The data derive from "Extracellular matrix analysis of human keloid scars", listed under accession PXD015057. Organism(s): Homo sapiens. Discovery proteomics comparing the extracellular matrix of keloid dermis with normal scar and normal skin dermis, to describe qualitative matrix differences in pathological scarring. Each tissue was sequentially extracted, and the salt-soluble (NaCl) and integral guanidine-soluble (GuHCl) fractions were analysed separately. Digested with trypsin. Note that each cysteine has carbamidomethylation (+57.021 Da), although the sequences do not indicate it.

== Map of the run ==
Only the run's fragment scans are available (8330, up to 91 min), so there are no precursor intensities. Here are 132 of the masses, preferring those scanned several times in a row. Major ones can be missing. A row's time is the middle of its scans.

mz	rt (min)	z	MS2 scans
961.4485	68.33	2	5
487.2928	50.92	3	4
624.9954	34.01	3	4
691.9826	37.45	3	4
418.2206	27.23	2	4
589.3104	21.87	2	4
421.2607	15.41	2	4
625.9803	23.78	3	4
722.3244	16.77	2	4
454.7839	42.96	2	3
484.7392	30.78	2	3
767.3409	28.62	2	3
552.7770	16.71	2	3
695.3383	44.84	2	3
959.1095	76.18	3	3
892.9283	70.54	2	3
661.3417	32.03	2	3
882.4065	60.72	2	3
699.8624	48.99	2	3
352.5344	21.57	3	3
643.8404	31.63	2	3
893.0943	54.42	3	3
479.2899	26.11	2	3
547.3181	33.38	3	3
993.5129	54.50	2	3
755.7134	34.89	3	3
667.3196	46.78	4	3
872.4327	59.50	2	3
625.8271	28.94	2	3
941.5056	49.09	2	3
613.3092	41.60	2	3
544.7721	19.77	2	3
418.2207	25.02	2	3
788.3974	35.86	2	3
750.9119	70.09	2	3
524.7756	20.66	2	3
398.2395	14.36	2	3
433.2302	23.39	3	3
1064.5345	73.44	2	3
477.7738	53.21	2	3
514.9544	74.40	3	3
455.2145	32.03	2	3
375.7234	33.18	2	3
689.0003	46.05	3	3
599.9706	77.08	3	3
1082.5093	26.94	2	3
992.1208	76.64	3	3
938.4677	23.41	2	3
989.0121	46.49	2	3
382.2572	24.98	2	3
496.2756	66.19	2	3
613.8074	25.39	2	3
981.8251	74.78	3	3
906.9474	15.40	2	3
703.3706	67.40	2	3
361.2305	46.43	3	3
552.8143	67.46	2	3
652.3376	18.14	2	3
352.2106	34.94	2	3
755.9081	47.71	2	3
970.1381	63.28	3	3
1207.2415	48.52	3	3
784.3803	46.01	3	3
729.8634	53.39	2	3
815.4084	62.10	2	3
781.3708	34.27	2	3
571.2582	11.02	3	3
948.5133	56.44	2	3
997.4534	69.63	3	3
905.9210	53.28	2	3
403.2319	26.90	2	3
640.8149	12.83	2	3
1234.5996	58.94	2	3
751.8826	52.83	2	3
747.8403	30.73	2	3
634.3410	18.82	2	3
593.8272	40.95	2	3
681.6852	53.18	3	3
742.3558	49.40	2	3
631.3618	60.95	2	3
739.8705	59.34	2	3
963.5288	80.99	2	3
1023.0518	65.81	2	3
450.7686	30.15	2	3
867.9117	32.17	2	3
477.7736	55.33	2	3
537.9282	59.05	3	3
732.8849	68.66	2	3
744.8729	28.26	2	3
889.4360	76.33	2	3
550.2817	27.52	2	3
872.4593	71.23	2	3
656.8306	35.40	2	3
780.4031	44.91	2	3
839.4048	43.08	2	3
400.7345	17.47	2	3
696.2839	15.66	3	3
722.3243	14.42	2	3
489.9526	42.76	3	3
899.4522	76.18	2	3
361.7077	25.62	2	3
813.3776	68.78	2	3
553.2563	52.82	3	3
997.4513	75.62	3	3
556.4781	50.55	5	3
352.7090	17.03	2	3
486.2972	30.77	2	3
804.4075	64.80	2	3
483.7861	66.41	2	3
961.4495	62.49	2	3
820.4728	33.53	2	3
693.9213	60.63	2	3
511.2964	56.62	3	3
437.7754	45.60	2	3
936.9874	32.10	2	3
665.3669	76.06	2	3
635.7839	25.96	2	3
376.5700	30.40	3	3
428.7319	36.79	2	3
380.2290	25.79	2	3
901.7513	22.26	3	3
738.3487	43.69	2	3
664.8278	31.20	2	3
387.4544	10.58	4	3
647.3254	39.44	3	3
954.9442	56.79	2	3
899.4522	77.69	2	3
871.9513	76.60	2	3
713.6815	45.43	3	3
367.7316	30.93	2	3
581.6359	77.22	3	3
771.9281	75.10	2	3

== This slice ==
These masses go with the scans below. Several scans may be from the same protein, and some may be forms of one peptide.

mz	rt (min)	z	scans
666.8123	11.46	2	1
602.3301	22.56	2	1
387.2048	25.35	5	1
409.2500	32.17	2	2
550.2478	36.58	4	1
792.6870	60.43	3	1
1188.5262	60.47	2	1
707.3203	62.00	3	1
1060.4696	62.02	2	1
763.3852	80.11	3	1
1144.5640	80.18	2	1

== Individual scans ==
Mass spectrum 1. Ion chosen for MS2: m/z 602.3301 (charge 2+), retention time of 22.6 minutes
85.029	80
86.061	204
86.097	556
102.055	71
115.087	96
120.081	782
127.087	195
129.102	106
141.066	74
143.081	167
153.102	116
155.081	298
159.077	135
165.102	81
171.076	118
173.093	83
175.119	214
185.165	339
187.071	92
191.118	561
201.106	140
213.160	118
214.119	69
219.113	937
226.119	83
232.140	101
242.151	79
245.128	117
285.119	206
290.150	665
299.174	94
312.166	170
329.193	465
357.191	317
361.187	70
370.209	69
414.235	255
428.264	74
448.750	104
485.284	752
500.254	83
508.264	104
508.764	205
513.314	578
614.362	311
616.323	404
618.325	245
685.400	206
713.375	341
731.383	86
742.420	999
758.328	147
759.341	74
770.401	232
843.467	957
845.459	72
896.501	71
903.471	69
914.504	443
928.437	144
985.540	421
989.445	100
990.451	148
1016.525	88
Interpreted peaks: L/I immonium 86.097; internal AA-CO 115.087; F immonium 120.081; internal TG-H2O 141.066; internal AA 143.081; internal AT-H2O 155.081; internal TG 159.077; internal AT 173.093; y1 175.119; a2 191.118; internal AAA 214.119; b2 219.113; y2 232.140; internal IAG 242.151; b3 290.150; y6-NH3 2+ 299.174; b4 361.187; y10-H2O 2+ 448.750; y5 513.314; y6 614.362; y7 685.400; y8 742.420; y9 843.467; y10-H2O 896.501; y10 914.504; y11 985.540
First choice: FAAATGATPIAGR
Assignment confidence: high, 99%
Source protein: Small ribosomal subunit protein uS2 (RPSA, P08865) (or a close relative)

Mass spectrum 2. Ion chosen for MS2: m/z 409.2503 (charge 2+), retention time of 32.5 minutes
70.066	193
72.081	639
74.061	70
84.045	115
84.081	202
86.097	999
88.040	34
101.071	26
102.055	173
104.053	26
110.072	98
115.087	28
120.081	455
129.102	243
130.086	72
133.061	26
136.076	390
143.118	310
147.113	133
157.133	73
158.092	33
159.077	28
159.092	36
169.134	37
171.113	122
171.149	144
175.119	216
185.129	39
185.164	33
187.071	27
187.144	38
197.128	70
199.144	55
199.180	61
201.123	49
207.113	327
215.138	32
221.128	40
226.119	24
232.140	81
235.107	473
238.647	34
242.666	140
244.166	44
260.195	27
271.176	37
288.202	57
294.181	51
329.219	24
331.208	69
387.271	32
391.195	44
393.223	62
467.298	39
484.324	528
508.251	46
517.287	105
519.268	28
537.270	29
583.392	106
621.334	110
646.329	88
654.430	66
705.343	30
Interpreted peaks: P immonium 70.066; V immonium 72.081; L/I immonium 86.097; Y immonium 136.076; internal AV-CO 143.118; y1-NH3 158.092; internal VP-CO 169.134; internal AV 171.113; y1 175.119; internal VP 197.128; a2 207.113; b2 235.107; y4 2+ 242.666; y2-NH3 271.176; y2 288.202; y3 387.271; y4-NH3 467.298; y4 484.324; y5 583.392; y6 654.430
First choice: YAVPVLR
Assignment confidence: high, 99%
Source protein: Protein disulfide-isomerase A5 (PDIA5, Q14554)

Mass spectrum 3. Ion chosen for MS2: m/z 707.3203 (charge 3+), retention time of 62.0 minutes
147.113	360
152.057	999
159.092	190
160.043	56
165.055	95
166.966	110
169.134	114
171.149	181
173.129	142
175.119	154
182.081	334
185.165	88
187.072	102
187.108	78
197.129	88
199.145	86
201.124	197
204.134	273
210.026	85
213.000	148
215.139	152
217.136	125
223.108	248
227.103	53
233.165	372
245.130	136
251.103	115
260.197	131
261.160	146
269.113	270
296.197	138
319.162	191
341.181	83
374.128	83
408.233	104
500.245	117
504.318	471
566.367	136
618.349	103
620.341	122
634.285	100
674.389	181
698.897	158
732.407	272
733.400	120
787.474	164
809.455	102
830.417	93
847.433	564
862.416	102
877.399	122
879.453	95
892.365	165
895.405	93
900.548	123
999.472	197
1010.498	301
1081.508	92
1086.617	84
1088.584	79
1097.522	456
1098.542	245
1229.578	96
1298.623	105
Interpreted peaks: y1 147.113; y3 2+ 204.134; a2 233.165; y2 260.197; b2 261.160; internal GSND 374.128; y4 504.318; y5 618.349; b6 634.285; y6 732.407; y7-NH3 830.417; y7 847.433; b8 892.365; y8 1010.498; y9 1097.522
First choice: FLGSNDEEMSYDNNPFIK
Assignment confidence: fairly high, 90%
Source protein: Collagen alpha-1(XI) chain (COL11A1, P12107)

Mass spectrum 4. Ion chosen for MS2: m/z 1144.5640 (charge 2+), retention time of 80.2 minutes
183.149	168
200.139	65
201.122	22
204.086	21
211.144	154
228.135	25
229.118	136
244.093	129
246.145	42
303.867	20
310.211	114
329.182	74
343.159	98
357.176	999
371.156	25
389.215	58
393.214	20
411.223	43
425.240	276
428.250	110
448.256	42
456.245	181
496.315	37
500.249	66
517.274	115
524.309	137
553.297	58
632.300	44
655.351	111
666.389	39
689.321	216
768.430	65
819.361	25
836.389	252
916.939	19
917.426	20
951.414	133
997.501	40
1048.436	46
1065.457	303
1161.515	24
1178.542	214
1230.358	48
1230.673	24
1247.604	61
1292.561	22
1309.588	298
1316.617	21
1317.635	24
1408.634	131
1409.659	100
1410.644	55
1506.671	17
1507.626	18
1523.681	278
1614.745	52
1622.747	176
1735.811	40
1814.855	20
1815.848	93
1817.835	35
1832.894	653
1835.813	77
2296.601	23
Interpreted peaks: internal PI-CO 183.149; internal QV-CO 200.139; a2 201.122; internal PI 211.144; internal QV 228.135; b2 229.118; internal DQ 244.093; internal VPI 310.211; a3 329.182; internal DQV 343.159; b3 357.176; y3 389.215; internal PIVD 425.240; a4 428.250; b4 456.245; y4-NH3 500.249; y4 517.274; internal PIVDV 524.309; b5 553.297; y5 632.300; internal PIVDVM 655.351; b6 666.389; y6 689.321; y7-NH3 819.361; y7 836.389; y16 2+ 916.939; y8 951.414; y9-NH3 1048.436; y9 1065.457; y10-NH3 1161.515; y10 1178.542; y11-NH3 1292.561; y11 1309.588; y13 1523.681; y14 1622.747; y16-H2O 1814.855; y16-NH3 1815.848; y16 1832.894
First choice: IDQVPIVDVMINDFGDQNQK
Assignment confidence: high, 99%
Source protein: Collagen alpha-1(XI) chain (COL11A1, P12107)

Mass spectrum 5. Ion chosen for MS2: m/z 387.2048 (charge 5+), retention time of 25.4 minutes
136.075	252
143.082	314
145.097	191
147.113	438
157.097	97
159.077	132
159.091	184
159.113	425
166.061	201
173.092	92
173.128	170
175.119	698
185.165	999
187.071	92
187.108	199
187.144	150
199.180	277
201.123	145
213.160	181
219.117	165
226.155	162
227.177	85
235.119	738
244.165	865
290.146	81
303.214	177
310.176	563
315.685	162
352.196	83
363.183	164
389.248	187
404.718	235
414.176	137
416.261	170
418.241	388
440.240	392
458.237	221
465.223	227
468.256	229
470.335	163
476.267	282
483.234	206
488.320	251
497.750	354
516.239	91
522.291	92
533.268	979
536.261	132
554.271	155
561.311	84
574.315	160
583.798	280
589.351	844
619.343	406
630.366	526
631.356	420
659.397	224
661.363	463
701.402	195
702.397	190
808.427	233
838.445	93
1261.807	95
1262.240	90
Interpreted peaks: y1 147.113; a2 185.165; b2 213.160; y2 303.214; y6 2+ 404.718; y3 418.241; y7 2+ 440.240; internal PHFT 483.234; y8 2+ 497.750; y4-NH3 516.239; y4 533.268; internal PHFTA 554.271; y10 2+ 583.798; y5 661.363; y6 808.427
First choice: VIPHFTATADAFKDDRK
Assignment confidence: high, 99%
Source protein: Protein disulfide-isomerase A5 (PDIA5, Q14554)

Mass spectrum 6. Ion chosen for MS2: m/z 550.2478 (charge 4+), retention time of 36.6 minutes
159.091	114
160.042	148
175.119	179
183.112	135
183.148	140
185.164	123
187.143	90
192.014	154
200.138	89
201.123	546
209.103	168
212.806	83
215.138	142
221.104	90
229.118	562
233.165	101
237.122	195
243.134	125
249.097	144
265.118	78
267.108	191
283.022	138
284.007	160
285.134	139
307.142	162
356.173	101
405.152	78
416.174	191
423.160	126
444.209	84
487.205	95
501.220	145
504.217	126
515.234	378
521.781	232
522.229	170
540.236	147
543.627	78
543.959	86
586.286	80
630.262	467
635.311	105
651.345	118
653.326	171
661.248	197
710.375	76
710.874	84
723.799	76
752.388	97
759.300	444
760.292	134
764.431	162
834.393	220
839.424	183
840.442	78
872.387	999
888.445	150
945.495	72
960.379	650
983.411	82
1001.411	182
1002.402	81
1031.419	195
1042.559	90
Interpreted peaks: W immonium 159.091; b2-H2O 249.097; b2 267.108; y2 307.142; internal FHA 356.173; internal MFH 416.174; b4-H2O 423.160; y3 444.209; y4 501.220; b5-H2O 522.229; b5 540.236; b6-H2O 635.311; b6 653.326; y5 661.248; y11 2+ 723.799; b7 752.388; y7 960.379; y8 1031.419
First choice: EHSSVLVMFHAPW(ox)CGHCK
Assignment confidence: medium, 75%
Next best: EHSSVLVM(ox)FHAPWCGHCK [very low, 15%]; EHSSVLVMFHAP(ox)WCGHCK [very low, 10%]
Source protein: Protein disulfide-isomerase A5 (PDIA5, Q14554)

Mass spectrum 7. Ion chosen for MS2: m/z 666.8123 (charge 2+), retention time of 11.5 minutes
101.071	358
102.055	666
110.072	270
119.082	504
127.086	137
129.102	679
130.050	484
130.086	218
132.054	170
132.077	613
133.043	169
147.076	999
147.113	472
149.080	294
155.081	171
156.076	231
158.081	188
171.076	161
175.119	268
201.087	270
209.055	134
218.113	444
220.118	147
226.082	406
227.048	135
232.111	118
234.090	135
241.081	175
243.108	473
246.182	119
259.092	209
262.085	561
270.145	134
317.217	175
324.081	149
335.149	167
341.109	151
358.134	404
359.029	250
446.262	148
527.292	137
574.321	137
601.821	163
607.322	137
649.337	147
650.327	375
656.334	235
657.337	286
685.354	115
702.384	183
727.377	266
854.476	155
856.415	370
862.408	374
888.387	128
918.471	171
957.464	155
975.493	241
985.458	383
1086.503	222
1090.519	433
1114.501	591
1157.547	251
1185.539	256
Interpreted peaks: Q immonium 101.071; E immonium 102.055; y1-H2O 129.102; y1-NH3 130.086; C(cam) immonium 133.043; y1 147.113; b2-NH3 226.082; b2 243.108; y2 246.182; y3 317.217; b3-NH3 341.109; b3 358.134; y4 446.262; y5 574.321; y6-NH3 685.354; y6 702.384; y7 862.408; y8 975.493; y9 1090.519
First choice: NQDLCQQEAVK
Assignment confidence: high, 99%
Source protein: Protein disulfide-isomerase A5 (PDIA5, Q14554)

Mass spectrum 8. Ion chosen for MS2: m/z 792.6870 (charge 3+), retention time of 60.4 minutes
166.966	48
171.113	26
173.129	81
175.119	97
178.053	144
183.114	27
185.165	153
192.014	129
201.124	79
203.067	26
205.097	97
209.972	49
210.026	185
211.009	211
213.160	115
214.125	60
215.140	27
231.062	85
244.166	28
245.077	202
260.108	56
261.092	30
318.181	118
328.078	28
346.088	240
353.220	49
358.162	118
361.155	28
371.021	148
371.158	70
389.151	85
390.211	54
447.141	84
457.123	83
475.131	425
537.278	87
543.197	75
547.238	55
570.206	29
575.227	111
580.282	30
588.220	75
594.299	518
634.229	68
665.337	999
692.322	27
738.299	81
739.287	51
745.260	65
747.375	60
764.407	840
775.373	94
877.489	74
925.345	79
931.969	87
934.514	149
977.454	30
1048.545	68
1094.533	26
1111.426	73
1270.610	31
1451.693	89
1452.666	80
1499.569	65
Interpreted peaks: internal GL 171.113; y1 175.119; internal LV-CO 185.165; internal GF 205.097; internal LV 213.160; b3 260.108; internal ME 261.092; a4 361.155; b4 389.151; y3 390.211; y4 537.278; b5 575.227; y5 594.299; y6 665.337; b6 738.299; y7-NH3 747.375; y7 764.407; y8 877.489; y9 934.514; y10 1048.545; b13 1499.569
First choice: AGMEWYQTCSNNGLVAGFQSR
Assignment confidence: high, 99%
Source protein: Dermatopontin (DPT, Q07507)

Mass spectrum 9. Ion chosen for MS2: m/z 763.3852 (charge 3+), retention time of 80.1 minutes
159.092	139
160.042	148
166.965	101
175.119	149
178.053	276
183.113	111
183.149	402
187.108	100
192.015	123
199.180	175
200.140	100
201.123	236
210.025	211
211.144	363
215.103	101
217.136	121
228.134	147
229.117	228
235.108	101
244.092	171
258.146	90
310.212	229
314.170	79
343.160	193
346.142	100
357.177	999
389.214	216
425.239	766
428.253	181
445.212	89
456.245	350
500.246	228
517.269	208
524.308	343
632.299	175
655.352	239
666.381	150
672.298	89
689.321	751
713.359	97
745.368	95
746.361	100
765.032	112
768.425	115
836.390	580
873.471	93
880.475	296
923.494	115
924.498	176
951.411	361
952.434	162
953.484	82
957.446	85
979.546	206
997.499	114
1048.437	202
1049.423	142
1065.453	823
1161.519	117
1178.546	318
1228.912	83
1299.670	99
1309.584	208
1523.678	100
Same neutral mass as scan 4, in a different charge state and at about the same time. Recurring here: scan 4's y5, y6, y7, y8, y9, y10, y11 and y13.
Interpreted peaks: internal PI-CO 183.149; internal VD-CO 187.108; internal QV-CO 200.140; a2 201.123; internal PI 211.144; internal VD 215.103; internal QV 228.134; b2 229.117; internal DQ 244.092; y2-NH3 258.146; internal VPI 310.212; internal VDV 314.170; internal DQV 343.160; internal DVM 346.142; b3 357.177; y3 389.214; internal PIVD 425.239; a4 428.253; internal VDVM 445.212; b4 456.245; y4-NH3 500.246; y4 517.269; internal PIVDV 524.308; y5 632.299; internal PIVDVM 655.352; b6 666.381; y6-NH3 672.298; y6 689.321; y7 836.390; b8 880.475; y8 951.411; b9 979.546; y9-NH3 1048.437; y9 1065.453; y10-NH3 1161.519; y10 1178.546; y11 1309.584; y13 1523.678
First choice: IDQVPIVDVMINDFGDQNQK
Assignment confidence: fairly high, 90%
Source protein: Collagen alpha-1(XI) chain (COL11A1, P12107)

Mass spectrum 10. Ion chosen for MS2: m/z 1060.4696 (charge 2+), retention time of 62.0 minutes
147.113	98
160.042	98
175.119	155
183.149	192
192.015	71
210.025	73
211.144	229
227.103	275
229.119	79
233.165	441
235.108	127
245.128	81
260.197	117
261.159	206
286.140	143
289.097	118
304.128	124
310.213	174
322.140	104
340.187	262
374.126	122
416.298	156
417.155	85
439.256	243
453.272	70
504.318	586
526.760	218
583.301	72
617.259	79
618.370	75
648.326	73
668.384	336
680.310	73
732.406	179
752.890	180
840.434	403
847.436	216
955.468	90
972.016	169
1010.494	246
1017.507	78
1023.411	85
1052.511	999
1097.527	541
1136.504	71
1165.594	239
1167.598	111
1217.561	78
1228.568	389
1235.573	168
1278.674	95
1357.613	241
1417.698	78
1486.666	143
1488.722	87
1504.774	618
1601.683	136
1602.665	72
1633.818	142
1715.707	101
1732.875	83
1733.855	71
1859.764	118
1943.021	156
Same neutral mass as scan 3, in a different charge state and at about the same time. The peaks in common include scan 3's b2, y1, y2, y4, y6, y7, y8 and y9.
Interpreted peaks: y1 147.113; a2 233.165; y2 260.197; b2 261.159; y4 504.318; b6-NH3 617.259; y6 732.406; y7 847.436; y8 1010.494; b9 1023.411; y9 1097.527; y10 1228.568; y11 1357.613; y12 1486.666; y13 1601.683; y14 1715.707; y16 1859.764
First choice: FLGSNDEEMSYDNNPFIK
Assignment confidence: high, 99%
Source protein: Collagen alpha-1(XI) chain (COL11A1, P12107)

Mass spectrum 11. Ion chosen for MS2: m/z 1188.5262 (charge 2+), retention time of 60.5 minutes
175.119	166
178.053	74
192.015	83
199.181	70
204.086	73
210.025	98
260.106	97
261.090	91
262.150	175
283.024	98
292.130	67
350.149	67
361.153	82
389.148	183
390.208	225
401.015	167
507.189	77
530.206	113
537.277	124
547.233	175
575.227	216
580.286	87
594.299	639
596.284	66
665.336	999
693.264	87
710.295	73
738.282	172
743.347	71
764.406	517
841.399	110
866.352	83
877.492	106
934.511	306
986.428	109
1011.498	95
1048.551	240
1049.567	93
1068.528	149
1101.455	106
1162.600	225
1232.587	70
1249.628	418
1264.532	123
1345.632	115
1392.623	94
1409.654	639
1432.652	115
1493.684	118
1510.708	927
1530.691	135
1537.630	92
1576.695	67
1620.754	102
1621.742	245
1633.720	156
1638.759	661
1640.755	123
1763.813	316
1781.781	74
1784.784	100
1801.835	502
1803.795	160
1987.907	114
The same neutral mass as scan 8, in a different charge state and at about the same time. Recurring here: that scan's y3, y4, y5, y6, y7, y8, y9 and y10.
Interpreted peaks: y1 175.119; b3 260.106; internal ME 261.090; y2 262.150; internal YQ 292.130; internal WY 350.149; a4 361.153; b4 389.148; y3 390.208; y4 537.277; a5 547.233; b5 575.227; y5 594.299; y6 665.336; y7 764.406; b7 866.352; y8 877.492; y9 934.511; y10 1048.551; y11 1162.600; y12-NH3 1232.587; y12 1249.628; y13-NH3 1392.623; y13 1409.654; y14-NH3 1493.684; y14 1510.708; y15-H2O 1620.754; y15-NH3 1621.742; y15 1638.759; y16-NH3 1784.784; y16 1801.835; y17 1987.907
First choice: AGMEWYQTCSNNGLVAGFQSR
Assignment confidence: high, 99%
Source protein: Dermatopontin (DPT, Q07507)

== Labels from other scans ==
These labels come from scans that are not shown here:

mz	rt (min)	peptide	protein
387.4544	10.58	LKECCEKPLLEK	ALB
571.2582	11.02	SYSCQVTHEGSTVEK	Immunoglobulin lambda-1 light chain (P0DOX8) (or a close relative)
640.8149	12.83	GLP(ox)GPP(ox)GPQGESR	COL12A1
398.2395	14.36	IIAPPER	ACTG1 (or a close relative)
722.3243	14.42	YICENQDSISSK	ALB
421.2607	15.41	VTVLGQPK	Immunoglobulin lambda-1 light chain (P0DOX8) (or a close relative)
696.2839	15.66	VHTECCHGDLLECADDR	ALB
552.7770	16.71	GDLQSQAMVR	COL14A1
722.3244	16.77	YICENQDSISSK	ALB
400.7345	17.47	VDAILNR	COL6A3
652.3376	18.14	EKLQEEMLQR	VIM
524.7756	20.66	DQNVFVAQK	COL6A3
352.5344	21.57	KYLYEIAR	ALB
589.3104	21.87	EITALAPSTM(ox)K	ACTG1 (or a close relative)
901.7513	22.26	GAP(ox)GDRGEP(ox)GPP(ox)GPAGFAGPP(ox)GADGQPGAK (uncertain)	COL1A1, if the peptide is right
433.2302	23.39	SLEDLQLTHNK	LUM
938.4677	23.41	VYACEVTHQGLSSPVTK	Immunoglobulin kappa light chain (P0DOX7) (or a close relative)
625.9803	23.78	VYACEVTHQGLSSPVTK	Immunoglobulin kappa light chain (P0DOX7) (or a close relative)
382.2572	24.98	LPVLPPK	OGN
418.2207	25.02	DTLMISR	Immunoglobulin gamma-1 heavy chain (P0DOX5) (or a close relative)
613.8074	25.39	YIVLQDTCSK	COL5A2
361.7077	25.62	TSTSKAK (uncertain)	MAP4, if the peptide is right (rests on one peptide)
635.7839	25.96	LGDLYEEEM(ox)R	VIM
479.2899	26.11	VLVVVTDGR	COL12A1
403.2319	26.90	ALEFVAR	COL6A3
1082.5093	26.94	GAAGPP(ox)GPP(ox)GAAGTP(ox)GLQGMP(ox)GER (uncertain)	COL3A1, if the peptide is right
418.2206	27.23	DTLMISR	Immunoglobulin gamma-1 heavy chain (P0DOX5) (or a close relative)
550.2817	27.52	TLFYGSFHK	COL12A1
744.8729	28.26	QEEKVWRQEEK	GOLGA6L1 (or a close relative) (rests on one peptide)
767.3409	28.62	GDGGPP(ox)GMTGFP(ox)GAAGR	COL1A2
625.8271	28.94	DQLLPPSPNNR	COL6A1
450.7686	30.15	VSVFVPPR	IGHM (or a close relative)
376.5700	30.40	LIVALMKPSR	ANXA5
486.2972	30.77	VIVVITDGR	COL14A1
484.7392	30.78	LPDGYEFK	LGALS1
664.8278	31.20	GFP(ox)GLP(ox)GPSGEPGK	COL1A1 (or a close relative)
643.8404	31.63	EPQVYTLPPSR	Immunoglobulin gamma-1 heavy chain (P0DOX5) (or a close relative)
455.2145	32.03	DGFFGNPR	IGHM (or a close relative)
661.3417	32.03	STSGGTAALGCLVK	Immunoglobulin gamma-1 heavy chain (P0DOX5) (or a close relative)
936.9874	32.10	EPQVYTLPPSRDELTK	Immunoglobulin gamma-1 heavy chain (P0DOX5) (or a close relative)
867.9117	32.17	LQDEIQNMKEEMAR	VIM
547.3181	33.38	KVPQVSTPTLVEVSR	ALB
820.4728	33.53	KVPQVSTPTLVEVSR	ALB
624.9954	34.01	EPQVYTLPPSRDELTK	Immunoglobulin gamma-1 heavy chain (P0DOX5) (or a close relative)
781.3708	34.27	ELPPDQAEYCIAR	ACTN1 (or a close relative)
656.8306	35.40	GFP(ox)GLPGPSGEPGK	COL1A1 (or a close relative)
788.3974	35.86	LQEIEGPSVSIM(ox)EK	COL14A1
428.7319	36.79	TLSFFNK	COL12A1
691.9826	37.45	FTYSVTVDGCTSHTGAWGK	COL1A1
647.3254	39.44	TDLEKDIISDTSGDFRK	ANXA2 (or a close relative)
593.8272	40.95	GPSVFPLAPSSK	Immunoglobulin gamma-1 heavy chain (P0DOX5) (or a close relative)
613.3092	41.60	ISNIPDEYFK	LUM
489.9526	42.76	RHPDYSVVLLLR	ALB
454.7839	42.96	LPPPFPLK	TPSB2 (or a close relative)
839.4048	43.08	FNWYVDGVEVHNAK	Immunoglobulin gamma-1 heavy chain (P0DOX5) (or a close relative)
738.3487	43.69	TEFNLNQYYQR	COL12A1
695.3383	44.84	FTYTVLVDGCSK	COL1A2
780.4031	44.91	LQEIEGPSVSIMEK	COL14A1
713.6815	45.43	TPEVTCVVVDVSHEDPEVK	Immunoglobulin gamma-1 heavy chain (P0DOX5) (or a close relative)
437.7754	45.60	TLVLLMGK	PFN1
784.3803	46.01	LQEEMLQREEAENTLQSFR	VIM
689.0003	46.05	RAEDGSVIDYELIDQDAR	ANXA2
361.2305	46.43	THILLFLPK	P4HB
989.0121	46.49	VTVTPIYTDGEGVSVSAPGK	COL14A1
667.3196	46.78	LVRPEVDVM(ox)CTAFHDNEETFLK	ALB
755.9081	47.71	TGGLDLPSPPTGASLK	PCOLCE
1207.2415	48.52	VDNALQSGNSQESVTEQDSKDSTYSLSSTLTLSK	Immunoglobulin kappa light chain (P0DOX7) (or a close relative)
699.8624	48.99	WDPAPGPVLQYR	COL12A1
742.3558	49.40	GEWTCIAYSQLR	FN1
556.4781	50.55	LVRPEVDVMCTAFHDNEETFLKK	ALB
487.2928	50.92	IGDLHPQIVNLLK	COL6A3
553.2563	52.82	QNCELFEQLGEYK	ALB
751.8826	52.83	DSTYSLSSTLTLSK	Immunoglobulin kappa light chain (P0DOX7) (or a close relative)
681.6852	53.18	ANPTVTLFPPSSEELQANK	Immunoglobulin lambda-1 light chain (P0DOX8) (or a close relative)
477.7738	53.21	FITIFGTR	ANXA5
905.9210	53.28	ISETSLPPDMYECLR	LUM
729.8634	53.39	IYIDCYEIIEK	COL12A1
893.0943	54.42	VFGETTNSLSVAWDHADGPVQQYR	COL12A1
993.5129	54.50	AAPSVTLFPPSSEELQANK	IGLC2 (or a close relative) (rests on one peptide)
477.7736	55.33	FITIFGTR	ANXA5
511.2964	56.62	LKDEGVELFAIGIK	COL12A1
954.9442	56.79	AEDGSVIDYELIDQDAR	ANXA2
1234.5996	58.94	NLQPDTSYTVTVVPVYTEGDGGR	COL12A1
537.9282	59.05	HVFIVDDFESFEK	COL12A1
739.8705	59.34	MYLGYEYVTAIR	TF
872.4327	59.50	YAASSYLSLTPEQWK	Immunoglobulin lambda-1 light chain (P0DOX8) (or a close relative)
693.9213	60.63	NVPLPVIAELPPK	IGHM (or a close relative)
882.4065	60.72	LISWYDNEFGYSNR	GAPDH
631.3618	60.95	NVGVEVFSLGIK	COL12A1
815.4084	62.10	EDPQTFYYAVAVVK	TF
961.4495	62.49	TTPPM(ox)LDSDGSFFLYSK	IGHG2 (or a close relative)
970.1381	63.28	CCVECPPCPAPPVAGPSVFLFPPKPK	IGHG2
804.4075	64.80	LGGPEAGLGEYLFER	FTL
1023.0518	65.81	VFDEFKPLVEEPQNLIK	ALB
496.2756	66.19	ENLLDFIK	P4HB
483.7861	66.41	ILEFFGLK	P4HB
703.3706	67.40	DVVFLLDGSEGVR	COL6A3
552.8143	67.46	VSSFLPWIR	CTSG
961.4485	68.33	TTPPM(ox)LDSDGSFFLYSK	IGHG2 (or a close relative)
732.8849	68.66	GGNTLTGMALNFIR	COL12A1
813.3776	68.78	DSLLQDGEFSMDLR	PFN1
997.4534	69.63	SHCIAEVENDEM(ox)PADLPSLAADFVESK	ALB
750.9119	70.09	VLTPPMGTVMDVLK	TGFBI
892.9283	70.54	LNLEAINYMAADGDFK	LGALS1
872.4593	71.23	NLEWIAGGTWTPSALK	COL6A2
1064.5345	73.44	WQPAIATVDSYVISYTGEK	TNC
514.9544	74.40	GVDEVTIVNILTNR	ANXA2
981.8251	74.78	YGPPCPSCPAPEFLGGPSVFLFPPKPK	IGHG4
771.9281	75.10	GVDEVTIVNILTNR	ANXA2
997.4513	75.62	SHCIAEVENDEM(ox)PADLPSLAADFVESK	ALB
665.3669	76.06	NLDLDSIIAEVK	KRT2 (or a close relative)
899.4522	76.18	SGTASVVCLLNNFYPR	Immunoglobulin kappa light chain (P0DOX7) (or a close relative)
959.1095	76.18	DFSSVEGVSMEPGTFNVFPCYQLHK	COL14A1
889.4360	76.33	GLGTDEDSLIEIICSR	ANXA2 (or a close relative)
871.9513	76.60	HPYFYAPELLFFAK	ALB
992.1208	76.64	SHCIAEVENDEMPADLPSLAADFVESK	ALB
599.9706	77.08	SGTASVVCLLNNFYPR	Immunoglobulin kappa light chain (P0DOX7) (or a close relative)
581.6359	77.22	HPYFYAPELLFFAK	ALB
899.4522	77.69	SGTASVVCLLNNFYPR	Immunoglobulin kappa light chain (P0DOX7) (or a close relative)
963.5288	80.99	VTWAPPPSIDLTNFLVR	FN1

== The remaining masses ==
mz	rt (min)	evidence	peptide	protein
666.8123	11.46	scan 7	NQDLCQQEAVK	PDIA5
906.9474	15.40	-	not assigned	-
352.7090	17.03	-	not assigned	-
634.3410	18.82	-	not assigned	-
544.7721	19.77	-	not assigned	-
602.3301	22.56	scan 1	FAAATGATPIAGR	RPSA (or a close relative)
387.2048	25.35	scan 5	VIPHFTATADAFKDDRK	PDIA5
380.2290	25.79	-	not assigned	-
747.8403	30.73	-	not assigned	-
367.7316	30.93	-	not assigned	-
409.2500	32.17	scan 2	YAVPVLR	PDIA5
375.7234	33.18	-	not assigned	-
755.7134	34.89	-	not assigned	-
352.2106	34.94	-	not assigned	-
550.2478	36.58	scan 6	EHSSVLVMFHAPW(ox)CGHCK (site uncertain)	PDIA5
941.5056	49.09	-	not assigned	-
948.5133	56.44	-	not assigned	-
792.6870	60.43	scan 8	AGMEWYQTCSNNGLVAGFQSR	DPT
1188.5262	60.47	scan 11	AGMEWYQTCSNNGLVAGFQSR	DPT
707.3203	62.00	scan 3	FLGSNDEEMSYDNNPFIK	COL11A1
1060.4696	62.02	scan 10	FLGSNDEEMSYDNNPFIK	COL11A1
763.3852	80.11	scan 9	IDQVPIVDVMINDFGDQNQK	COL11A1
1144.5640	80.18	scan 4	IDQVPIVDVMINDFGDQNQK	COL11A1

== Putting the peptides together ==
- Scans 2, 5, 6 and 7: 4 peptides of Protein disulfide-isomerase A5 (PDIA5, Q14554). These scans cover residues 292-309, 364-370, 432-448 and 461-471 of its 519 residues.
- Scans 3, 4, 9 and 10: 2 peptides of Collagen alpha-1(XI) chain (COL11A1, P12107). These scans cover residues 1734-1751 and 1775-1794 of its 1806 residues.